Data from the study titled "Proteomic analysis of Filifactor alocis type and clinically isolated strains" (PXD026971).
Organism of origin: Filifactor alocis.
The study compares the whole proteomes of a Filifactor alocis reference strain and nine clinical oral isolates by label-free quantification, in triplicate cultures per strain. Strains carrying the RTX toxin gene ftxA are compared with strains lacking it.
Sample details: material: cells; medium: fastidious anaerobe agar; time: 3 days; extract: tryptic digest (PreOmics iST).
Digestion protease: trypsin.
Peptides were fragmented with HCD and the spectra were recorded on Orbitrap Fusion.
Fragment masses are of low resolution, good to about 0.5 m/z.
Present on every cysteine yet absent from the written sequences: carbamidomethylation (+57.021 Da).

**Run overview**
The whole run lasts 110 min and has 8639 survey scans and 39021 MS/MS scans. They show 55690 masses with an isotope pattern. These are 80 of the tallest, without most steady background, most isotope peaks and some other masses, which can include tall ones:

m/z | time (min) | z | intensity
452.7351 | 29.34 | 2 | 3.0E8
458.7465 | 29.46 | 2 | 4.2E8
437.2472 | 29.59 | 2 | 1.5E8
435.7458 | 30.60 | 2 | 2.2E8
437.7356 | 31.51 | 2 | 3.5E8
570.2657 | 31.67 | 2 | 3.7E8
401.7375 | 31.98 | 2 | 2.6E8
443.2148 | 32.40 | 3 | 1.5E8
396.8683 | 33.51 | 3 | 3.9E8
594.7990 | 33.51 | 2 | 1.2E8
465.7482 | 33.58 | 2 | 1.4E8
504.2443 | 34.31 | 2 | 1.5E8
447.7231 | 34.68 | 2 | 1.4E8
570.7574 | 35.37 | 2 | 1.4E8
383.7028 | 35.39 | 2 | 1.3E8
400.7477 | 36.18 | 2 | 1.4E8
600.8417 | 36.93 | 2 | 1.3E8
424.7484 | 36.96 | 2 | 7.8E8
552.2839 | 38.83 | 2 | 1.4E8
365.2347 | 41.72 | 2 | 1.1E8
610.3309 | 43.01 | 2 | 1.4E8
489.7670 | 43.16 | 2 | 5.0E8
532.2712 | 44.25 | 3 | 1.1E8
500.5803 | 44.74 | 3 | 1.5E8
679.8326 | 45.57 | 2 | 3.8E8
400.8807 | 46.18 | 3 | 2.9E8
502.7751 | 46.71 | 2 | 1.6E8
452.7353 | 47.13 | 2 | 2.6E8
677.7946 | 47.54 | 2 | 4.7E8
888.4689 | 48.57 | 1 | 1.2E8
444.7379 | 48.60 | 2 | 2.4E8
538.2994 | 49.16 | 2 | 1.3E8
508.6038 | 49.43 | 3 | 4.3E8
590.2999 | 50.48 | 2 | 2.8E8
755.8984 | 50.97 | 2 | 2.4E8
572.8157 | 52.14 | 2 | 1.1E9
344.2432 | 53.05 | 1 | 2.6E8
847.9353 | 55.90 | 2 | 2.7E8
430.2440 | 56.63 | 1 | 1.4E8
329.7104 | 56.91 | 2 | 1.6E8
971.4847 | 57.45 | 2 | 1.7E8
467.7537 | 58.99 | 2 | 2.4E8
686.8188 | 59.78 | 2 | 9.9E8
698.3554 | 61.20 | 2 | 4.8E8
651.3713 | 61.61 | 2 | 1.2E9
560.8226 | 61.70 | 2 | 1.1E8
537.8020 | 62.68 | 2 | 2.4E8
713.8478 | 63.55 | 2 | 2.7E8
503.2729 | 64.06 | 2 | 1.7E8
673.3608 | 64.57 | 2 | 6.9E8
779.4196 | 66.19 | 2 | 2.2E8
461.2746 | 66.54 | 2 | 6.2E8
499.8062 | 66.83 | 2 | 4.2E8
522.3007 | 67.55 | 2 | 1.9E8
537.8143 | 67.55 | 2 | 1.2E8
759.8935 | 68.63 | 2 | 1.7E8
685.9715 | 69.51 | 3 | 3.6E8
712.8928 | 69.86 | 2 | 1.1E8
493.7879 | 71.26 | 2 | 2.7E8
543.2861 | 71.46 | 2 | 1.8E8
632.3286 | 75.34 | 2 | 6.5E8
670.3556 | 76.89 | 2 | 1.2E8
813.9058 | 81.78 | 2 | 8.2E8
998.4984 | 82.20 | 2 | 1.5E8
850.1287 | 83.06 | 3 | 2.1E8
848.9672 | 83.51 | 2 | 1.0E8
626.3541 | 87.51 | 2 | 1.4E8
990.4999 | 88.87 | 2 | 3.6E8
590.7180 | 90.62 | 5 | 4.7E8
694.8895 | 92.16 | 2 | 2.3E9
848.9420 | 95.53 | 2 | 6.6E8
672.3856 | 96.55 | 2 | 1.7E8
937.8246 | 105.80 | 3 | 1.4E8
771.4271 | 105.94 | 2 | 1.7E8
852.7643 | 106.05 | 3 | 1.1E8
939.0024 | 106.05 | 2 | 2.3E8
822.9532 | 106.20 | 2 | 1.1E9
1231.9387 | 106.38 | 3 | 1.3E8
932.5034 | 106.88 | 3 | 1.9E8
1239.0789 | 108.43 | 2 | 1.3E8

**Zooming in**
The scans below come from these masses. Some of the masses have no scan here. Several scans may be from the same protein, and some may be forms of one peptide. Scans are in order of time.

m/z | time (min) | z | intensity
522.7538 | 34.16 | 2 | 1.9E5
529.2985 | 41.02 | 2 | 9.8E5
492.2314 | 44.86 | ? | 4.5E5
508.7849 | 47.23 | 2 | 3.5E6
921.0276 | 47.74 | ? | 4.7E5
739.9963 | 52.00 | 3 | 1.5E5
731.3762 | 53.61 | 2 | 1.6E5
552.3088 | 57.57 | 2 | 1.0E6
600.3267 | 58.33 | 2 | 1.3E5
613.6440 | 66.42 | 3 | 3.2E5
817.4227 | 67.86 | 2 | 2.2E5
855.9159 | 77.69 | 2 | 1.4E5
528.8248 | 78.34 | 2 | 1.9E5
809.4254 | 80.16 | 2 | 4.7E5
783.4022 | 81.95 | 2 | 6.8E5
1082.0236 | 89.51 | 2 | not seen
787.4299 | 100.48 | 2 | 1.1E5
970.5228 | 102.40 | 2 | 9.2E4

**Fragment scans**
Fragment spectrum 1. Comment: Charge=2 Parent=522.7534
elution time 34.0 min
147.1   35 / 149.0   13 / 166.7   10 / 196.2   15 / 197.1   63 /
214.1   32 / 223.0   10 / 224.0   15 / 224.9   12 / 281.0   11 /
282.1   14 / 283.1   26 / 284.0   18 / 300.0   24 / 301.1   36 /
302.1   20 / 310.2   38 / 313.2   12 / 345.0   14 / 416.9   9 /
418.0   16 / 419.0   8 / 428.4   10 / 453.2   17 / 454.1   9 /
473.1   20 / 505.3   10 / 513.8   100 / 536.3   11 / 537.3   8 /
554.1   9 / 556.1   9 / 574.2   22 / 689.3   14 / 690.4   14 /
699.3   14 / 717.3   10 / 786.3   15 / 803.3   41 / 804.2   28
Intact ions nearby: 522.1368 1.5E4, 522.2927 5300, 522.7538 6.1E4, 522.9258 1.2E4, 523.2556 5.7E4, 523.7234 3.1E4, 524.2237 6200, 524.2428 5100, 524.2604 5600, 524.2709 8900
Identified fragments:
y1 147.1
y2 310.2
y3 473.1
y4 574.2
y5 689.3
y6 803.3
y6-NH3 786.3
b2-H2O 224.0
b4-H2O 453.2
b5-H2O 554.1
b6-H2O 717.3
a2 214.1
precursor-H2O++ 513.8
Peptide call: QINDTYYK
Est. probability: 0.98
Other candidates: none
From: Putative pyruvate, phosphate dikinase regulatory protein (HMPREF0389_00681, D6GPQ8)

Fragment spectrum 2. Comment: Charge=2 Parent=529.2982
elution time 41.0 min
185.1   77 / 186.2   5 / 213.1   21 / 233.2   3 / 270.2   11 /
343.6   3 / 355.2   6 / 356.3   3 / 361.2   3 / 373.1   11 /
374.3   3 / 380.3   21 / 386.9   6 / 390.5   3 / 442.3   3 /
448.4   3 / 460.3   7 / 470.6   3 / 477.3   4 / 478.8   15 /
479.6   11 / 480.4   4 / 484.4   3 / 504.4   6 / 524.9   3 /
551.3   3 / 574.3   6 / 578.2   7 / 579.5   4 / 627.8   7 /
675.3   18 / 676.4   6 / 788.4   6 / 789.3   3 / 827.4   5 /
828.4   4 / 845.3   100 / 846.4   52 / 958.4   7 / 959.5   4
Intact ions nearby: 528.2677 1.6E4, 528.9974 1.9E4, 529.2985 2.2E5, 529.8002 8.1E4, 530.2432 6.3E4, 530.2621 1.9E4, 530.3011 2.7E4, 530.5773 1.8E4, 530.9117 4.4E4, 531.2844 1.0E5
Identified fragments:
y3 373.1
y4 460.3
y5 574.3
y6 675.3
y7 788.4
y8 845.3
y9 958.4
b2 213.1
b3 270.2
b5 484.4
y4-H2O 442.3
y8-H2O 827.4
a2 185.1
y3 isotope 374.3
y6 isotope 676.4
y7 isotope 789.3
y8 isotope 846.4
y9 isotope 959.5
Peptide call: VIGLTNSPEK
Est. probability: 0.99
Other candidates: none
From: Putative pyruvate, phosphate dikinase regulatory protein (HMPREF0389_00681, D6GPQ8)

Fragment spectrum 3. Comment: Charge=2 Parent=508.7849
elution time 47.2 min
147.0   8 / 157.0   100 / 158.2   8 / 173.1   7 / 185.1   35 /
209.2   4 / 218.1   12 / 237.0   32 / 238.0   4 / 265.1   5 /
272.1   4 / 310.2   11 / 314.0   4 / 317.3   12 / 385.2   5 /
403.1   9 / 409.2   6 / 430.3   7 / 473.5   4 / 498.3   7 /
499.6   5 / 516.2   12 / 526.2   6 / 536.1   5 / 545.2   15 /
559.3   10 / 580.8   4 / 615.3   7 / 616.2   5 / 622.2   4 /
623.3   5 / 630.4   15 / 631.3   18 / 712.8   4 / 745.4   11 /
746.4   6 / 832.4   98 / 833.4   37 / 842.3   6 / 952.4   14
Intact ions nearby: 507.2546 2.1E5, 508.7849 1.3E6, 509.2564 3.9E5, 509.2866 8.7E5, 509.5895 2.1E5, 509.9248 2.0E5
Identified fragments:
y1 147.0
y2 218.1
y3 317.3
y4 430.3
y5 559.3
y6 630.4
y7 745.4
y8 832.4
b2 185.1
b3 272.1
a2 157.0
y7 isotope 746.4
y8 isotope 833.4
Peptide call: ALSDAELVAK
Est. probability: 0.99
Other candidates: none
From: Protein translocase subunit SecA (secA, E8RK69)

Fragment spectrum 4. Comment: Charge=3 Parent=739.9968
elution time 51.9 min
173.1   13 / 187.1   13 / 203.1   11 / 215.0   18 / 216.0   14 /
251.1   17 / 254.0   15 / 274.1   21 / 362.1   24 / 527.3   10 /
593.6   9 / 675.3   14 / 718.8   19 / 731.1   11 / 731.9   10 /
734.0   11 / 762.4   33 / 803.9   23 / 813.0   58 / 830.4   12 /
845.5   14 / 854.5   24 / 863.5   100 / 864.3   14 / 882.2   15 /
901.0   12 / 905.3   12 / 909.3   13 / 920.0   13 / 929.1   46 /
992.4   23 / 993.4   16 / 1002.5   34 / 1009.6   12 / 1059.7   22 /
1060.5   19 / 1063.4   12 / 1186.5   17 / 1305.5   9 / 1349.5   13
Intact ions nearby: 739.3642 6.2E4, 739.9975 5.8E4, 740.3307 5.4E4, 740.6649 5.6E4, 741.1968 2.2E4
Identified fragments:
y2 274.1
y8 905.3
y9 992.4
y11 1186.5
y11++ 593.6
y12 1349.5
y12++ 675.3
y13++ 718.8
y14++ 762.4
y15++ 813.0
y16++ 863.5
y17++ 929.1
y18++ 1002.5
y19++ 1059.7
b2 215.0
b3 362.1
y15-H2O++ 803.9
y16-H2O++ 854.5
y17-H2O++ 920.0
a2 187.1
precursor-H2O+++ 734.0
y9 isotope 993.4
Peptide call: VDFMTTSSYGHSQETSGEVR
Est. probability: 0.99
Other candidates: none
From: Hypoxanthine phosphoribosyltransferase (hpt, D6GR34)

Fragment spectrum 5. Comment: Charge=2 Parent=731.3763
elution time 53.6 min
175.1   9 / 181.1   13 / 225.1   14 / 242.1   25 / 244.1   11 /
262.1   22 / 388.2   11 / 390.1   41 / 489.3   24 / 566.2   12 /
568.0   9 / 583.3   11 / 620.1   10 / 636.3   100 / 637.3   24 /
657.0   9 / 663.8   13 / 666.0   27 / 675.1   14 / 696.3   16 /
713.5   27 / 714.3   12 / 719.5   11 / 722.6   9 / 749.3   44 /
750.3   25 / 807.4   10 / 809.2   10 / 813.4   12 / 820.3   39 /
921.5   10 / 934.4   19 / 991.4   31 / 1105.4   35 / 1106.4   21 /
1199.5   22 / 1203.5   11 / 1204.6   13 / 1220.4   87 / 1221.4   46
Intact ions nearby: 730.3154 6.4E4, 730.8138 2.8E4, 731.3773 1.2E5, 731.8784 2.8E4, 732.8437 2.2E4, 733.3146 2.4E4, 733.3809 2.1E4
Identified fragments:
y1 175.1
y2 262.1
y3 390.1
y4 489.3
y5 636.3
y6 749.3
y7 820.3
y8 934.4
y9 991.4
y10 1105.4
y11 1220.4
b2 242.1
y2-H2O 244.1
y11-NH3 1203.5
b2-NH3 225.1
b7-NH3 696.3
b8-NH3 809.2
precursor-H2O++ 722.6
y5 isotope 637.3
y6 isotope 750.3
y10 isotope 1106.4
y11 isotope 1221.4
Peptide call: LQDNGNAIFVQSR
Est. probability: 0.99
Other candidates: none
From: CRISPR-associated protein, Csd2 family (HMPREF0389_01168, D6GST1)

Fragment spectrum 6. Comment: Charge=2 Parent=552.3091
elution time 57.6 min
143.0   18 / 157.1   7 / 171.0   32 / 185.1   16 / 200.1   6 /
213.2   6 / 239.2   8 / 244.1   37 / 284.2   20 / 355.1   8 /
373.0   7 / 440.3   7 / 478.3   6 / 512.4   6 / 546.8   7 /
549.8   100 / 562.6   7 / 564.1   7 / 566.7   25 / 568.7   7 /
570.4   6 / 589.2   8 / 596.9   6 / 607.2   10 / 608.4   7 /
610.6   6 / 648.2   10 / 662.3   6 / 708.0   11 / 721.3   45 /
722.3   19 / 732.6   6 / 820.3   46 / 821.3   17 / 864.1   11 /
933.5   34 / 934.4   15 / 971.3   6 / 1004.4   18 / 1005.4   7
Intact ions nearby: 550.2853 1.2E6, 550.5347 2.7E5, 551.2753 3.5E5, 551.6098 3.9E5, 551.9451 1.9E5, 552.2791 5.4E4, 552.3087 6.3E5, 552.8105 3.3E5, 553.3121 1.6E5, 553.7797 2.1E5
Identified fragments:
y2 244.1
y5 607.2
y6 721.3
y7 820.3
y8 933.5
y9 1004.4
b2 171.0
b3 284.2
y5-H2O 589.2
a2 143.0
y3-H2O or a4 355.1
y6 isotope 722.3
y7 isotope 821.3
y8 isotope 934.4
y9 isotope 1005.4
Peptide call: VAIVNSFEPK
Est. probability: 0.99
Other candidates: none
From: Protein translocase subunit SecA (secA, E8RK69)

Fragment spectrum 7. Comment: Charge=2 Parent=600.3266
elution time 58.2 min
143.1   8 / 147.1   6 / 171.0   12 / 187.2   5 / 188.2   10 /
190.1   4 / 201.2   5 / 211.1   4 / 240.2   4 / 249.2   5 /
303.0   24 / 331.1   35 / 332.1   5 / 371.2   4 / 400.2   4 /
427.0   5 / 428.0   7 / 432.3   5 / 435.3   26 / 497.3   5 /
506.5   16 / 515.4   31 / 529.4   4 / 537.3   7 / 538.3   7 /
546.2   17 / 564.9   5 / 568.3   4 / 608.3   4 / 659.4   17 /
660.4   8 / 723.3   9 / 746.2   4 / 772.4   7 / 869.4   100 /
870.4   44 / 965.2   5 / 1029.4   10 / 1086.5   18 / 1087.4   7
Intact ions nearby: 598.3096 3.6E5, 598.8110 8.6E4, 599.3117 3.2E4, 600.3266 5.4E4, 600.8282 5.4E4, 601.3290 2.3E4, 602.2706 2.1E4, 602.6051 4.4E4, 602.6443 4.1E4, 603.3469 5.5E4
Identified fragments:
y1 147.1
y4 432.3
y5 546.2
y6 659.4
y7 772.4
y8 869.4
y8++ 435.3
y9 1029.4
y9++ 515.4
y10 1086.5
b2 171.0
b3 331.1
b4 428.0
y9-H2O++ 506.5
a2 143.1
a3 303.0
a4 400.2
y6 isotope 660.4
y8 isotope 870.4
y10 isotope 1087.4
Peptide call: IGCPIINVADK
Est. probability: 0.99
Other candidates: none
From: Putative pyruvate, phosphate dikinase regulatory protein (HMPREF0389_00681, D6GPQ8)

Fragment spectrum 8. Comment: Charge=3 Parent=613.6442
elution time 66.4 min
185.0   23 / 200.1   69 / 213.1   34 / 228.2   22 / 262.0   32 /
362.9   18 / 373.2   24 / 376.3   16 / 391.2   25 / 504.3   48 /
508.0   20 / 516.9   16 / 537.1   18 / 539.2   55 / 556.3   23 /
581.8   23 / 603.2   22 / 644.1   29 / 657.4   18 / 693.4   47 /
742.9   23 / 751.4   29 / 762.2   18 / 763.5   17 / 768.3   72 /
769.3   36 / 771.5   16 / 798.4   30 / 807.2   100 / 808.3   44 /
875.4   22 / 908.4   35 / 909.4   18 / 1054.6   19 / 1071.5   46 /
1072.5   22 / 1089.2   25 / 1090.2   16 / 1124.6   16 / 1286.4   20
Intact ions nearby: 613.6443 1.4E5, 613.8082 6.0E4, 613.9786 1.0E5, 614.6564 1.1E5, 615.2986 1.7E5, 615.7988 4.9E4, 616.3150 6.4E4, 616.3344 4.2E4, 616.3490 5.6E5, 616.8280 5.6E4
Identified fragments:
y2 262.0
y3 391.2
y4 504.3
y5 603.2
y7 807.2
y8 908.4
y9 1071.5
b2 228.2
b5 556.3
b7 768.3
b9++ 516.9
b10 1089.2
y3-H2O 373.2
b5-NH3 539.2
b7-NH3 751.4
b9-H2O++ 508.0
a2 200.1
b7 isotope 769.3
y7 isotope 808.3
y8 isotope 909.4
y9 isotope 1072.5
b10 isotope 1090.2
Peptide call: KVDVNPDYTGFVIEDK
Est. probability: 0.99
Other candidates: none
From: Hypoxanthine phosphoribosyltransferase (hpt, D6GR34)

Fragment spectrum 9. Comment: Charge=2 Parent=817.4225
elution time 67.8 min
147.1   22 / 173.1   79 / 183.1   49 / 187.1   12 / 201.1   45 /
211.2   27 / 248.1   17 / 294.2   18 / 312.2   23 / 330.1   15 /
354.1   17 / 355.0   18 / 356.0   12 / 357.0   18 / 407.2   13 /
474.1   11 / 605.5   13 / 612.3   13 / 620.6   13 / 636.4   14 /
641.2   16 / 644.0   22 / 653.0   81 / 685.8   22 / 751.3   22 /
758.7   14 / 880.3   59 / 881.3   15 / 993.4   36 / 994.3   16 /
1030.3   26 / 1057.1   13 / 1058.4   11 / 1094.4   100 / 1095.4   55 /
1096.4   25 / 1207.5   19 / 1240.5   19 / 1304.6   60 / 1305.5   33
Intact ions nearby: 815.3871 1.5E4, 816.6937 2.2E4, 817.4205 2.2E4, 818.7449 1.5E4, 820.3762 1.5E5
Identified fragments:
y1 147.1
y2 248.1
y5 636.4
y6 751.3
y7 880.3
y8 993.4
y9 1094.4
y10 1207.5
y11 1304.6
y11++ 653.0
b2 201.1
b3 330.1
b6 641.2
b2-H2O 183.1
b3-H2O 312.2
a2 173.1
y7 isotope 881.3
y8 isotope 994.3
y9 isotope 1095.4
y11 isotope 1305.5
Peptide call: SLEPITIEDM(ox)QITK
Est. probability: 0.99
Other candidates: none
From: CRISPR-associated protein, Csd2 family (HMPREF0389_01168, D6GST1)

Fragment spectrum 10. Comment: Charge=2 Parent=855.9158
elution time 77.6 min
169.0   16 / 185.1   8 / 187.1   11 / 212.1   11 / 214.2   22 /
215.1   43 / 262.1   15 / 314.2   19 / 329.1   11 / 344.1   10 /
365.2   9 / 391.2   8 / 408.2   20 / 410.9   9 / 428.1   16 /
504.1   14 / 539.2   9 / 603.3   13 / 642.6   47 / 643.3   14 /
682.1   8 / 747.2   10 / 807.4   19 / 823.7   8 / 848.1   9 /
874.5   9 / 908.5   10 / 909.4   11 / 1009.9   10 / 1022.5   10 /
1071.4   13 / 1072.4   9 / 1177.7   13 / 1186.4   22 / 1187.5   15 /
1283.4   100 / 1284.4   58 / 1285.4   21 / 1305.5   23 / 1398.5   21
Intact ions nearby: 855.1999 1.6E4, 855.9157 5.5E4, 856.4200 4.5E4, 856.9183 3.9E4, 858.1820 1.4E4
Relative to scan 8, this peptide measures about 128.09 Da lighter. The peaks in common include that scan's y2, y3, y4, y5, y7, y8 and y9. Moved by the same mass: scan 8's b5 to 428.1 (b4 here).
Identified fragments:
y2 262.1
y3 391.2
y4 504.1
y5 603.3
y7 807.4
y8 908.5
y9 1071.4
y10 1186.4
y11 1283.4
y11++ 642.6
b2 215.1
b3 314.2
b4 428.1
b4-NH3 410.9
a2 187.1
y9 isotope 1072.4
y10 isotope 1187.5
y11 isotope 1284.4
Peptide call: VDVNPDYTGFVIEDK
Est. probability: 0.99
Other candidates: none
From: Hypoxanthine phosphoribosyltransferase (hpt, D6GR34)

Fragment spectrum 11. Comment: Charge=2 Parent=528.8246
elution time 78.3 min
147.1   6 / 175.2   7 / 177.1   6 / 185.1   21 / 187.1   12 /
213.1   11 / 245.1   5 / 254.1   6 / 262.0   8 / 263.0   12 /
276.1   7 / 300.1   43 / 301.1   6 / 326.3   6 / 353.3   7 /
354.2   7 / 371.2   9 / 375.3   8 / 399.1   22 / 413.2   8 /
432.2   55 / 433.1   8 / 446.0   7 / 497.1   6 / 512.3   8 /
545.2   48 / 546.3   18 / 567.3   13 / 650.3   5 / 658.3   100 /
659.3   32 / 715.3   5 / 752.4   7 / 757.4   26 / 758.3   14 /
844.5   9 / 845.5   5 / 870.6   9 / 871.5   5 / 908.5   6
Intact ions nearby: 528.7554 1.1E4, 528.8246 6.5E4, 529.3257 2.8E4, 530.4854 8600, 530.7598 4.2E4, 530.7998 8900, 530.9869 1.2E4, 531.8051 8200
Identified fragments:
y1 175.2
y2 262.0
y3 375.3
y4 432.2
y5 545.2
y6 658.3
y7 757.4
y8 870.6
b2 187.1
b3 300.1
b4 399.1
b5 512.3
y2-NH3 245.1
a4 371.2
y4 isotope 433.1
y5 isotope 546.3
y6 isotope 659.3
y7 isotope 758.3
y8 isotope 871.5
Peptide call: ADLVLLGISR
Est. probability: 0.99
Other candidates: none
From: Putative pyruvate, phosphate dikinase regulatory protein (HMPREF0389_00681, D6GPQ8)

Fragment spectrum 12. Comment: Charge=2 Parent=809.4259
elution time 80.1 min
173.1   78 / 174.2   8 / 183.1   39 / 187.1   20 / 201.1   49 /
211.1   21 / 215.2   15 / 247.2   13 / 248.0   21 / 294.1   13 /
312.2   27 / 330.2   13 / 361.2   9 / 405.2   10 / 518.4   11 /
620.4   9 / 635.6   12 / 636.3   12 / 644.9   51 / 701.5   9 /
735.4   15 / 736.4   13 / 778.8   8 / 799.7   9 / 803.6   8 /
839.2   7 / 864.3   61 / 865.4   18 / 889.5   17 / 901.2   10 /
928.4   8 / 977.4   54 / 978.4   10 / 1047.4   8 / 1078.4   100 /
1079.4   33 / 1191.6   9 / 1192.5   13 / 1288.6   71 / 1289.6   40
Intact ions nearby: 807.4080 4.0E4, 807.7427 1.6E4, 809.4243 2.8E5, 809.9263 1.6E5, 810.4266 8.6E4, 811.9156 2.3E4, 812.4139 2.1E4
Compared with scan 9, this peptide measures about 15.99 Da lighter. Recurring here: scan 9's b2, b3 and y2. Shifted by that mass: that scan's y5 to 620.4, y6 to 735.4, y7 to 864.3, y8 to 977.4, y9 to 1078.4.
Identified fragments:
y2 248.0
y3 361.2
y5 620.4
y6 735.4
y7 864.3
y8 977.4
y9 1078.4
y10 1191.6
y11 1288.6
y11++ 644.9
b2 201.1
b3 330.2
b2-H2O 183.1
b3-H2O 312.2
a2 173.1
y8 isotope 978.4
y9 isotope 1079.4
y11 isotope 1289.6
Peptide call: SLEPITIEDMQITK
Est. probability: 0.99
Other candidates: none
From: CRISPR-associated protein, Csd2 family (HMPREF0389_01168, D6GST1)

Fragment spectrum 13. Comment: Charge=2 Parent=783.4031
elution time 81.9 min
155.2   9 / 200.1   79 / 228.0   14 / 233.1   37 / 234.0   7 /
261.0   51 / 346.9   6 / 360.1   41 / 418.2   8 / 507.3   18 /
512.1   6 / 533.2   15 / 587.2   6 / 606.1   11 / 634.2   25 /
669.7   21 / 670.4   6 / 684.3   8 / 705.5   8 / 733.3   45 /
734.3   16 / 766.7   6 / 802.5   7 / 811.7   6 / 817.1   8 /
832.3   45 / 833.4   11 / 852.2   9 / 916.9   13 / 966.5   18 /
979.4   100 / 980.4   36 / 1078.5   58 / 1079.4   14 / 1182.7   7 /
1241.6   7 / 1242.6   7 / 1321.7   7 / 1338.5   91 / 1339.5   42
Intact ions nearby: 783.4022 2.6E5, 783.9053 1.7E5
Identified fragments:
y3 418.2
y4 533.2
y5 634.2
y6 733.3
y7 832.3
y8 979.4
y9 1078.5
y10 1241.6
y11 1338.5
y11++ 669.7
b2 228.0
b5 587.2
y11-NH3 1321.7
a2 200.1
y8 isotope 980.4
y9 isotope 1079.4
y10 isotope 1242.6
y11 isotope 1339.5
Peptide call: NIPYVFVVTDQDR
Est. probability: 0.99
Other candidates: none
From: Hypoxanthine phosphoribosyltransferase (hpt, D6GR34)

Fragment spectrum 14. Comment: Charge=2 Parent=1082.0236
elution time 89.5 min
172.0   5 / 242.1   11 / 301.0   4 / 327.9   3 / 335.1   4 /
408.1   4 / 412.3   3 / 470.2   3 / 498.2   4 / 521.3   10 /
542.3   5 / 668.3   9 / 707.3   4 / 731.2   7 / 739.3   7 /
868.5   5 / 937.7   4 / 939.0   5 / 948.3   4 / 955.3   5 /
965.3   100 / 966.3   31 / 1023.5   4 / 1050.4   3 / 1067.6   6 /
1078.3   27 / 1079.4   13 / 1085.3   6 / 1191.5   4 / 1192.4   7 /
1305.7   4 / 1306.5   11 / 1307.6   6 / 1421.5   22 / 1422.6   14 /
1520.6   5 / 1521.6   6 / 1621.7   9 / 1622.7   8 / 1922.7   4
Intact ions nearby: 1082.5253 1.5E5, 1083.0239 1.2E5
Identified fragments:
y2 335.1
y4 521.3
y5 668.3
y6 739.3
y7 868.5
y8 965.3
y9 1078.3
y10 1191.5
y11 1306.5
y12 1421.5
y13 1520.6
y14 1621.7
b2 242.1
b5 542.3
b10 1085.3
y8-NH3 948.3
b9-NH3 955.3
b10-H2O 1067.6
a3 327.9
y8 isotope 966.3
y9 isotope 1079.4
y11 isotope 1307.6
y12 isotope 1422.6
y14 isotope 1622.7
Peptide call: LQNGETVDDILPEAFSVCR
Est. probability: 0.99
Other candidates: none
From: Protein translocase subunit SecA (secA, E8RK69)

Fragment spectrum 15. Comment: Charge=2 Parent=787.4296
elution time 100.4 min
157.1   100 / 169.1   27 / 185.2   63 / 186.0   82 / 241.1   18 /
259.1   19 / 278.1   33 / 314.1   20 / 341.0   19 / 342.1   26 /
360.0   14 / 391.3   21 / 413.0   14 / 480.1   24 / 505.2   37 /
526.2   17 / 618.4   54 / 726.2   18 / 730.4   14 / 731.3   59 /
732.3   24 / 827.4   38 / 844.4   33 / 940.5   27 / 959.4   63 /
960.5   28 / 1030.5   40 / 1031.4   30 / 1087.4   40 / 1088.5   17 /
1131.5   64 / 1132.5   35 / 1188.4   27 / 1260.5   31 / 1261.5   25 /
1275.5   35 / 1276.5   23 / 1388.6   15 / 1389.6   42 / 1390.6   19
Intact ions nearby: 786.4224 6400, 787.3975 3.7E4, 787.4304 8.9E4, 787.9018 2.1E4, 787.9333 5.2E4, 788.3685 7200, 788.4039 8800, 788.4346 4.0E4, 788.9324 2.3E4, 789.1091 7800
Identified fragments:
y2 278.1
y3 391.3
y4 505.2
y5 618.4
y6 731.3
y7 844.4
y8 959.4
y8++ 480.1
y9 1030.5
y10 1131.5
y11 1260.5
y12 1389.6
b2 185.2
b3 314.1
b7 730.4
b5-H2O 526.2
a2 157.1
y6 isotope 732.3
y8 isotope 960.5
y9 isotope 1031.4
y10 isotope 1132.5
y11 isotope 1261.5
y12 isotope 1390.6
Peptide call: AIEETADIILNIMK
Est. probability: 0.99
Other candidates: none
From: Putative pyruvate, phosphate dikinase regulatory protein (HMPREF0389_00681, D6GPQ8)

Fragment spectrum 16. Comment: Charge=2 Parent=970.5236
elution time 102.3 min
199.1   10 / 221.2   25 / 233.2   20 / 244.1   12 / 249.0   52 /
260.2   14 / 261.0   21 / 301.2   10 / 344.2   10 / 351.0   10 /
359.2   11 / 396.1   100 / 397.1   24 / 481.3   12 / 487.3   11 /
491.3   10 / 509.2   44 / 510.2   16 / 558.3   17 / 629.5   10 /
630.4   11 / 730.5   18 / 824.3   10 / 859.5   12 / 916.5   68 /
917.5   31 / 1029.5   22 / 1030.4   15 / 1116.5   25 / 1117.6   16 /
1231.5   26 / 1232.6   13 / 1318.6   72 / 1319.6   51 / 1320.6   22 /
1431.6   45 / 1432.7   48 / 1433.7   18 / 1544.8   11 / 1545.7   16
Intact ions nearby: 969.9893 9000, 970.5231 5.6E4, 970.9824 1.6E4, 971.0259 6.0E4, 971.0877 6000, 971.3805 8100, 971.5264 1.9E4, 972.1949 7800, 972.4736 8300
Identified fragments:
y2 260.2
y3 359.2
y4 487.3
y5 558.3
y7 730.5
y8 859.5
y9 916.5
y10 1029.5
y11 1116.5
y12 1231.5
y13 1318.6
y14 1431.6
y15 1544.8
b2 249.0
b3 396.1
b4 509.2
b7 824.3
b4-H2O 491.3
a2 221.2
a4 481.3
b3 isotope 397.1
b4 isotope 510.2
y9 isotope 917.5
y10 isotope 1030.4
y11 isotope 1117.6
y12 isotope 1232.6
y13 isotope 1319.6
y14 isotope 1432.7
Peptide call: TFFIISDSLGETAAQVLK
Est. probability: 0.99
Other candidates: none
From: Putative pyruvate, phosphate dikinase regulatory protein (HMPREF0389_00681, D6GPQ8)

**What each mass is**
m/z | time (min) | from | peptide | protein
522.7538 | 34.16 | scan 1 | QINDTYYK | Putative pyruvate, phosphate dikinase regulatory protein (D6GPQ8)
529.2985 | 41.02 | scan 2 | VIGLTNSPEK | Putative pyruvate, phosphate dikinase regulatory protein (D6GPQ8)
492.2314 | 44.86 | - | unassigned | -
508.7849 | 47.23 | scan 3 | ALSDAELVAK | secA
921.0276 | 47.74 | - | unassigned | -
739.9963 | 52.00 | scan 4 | VDFMTTSSYGHSQETSGEVR | hpt
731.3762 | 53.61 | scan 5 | LQDNGNAIFVQSR | CRISPR-associated protein, Csd2 family (D6GST1)
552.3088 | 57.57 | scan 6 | VAIVNSFEPK | secA
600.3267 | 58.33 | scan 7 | IGCPIINVADK | Putative pyruvate, phosphate dikinase regulatory protein (D6GPQ8)
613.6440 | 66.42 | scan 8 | KVDVNPDYTGFVIEDK | hpt
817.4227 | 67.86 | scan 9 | SLEPITIEDM(ox)QITK | CRISPR-associated protein, Csd2 family (D6GST1)
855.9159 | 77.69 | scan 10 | VDVNPDYTGFVIEDK | hpt
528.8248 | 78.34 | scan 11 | ADLVLLGISR | Putative pyruvate, phosphate dikinase regulatory protein (D6GPQ8)
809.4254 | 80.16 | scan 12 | SLEPITIEDMQITK | CRISPR-associated protein, Csd2 family (D6GST1)
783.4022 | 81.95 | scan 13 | NIPYVFVVTDQDR | hpt
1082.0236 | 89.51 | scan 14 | LQNGETVDDILPEAFSVCR | secA
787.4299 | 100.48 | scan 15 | AIEETADIILNIMK | Putative pyruvate, phosphate dikinase regulatory protein (D6GPQ8)
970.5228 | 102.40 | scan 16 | TFFIISDSLGETAAQVLK | Putative pyruvate, phosphate dikinase regulatory protein (D6GPQ8)

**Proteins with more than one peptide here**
- Scans 1, 2, 7, 11, 15 and 16: 6 peptides of Putative pyruvate, phosphate dikinase regulatory protein (HMPREF0389_00681, D6GPQ8). These scans cover residues 4-21, 112-119, 142-151, 191-200 and 240-264 of its 273 residues.
- Scans 3, 6 and 14: 3 peptides of Protein translocase subunit SecA (secA, E8RK69). These scans cover residues 20-29, 32-41 and 49-67 of its 914 residues.
- Scans 4, 8, 10 and 13: 4 peptides of Hypoxanthine phosphoribosyltransferase (hpt, D6GR34). These scans cover residues 63-82, 137-152 and 167-179 of its 179 residues.
- Scans 5, 9 and 12: 2 peptides of CRISPR-associated protein, Csd2 family (HMPREF0389_01168, D6GST1). These scans cover residues 50-62 and 127-140 of its 280 residues.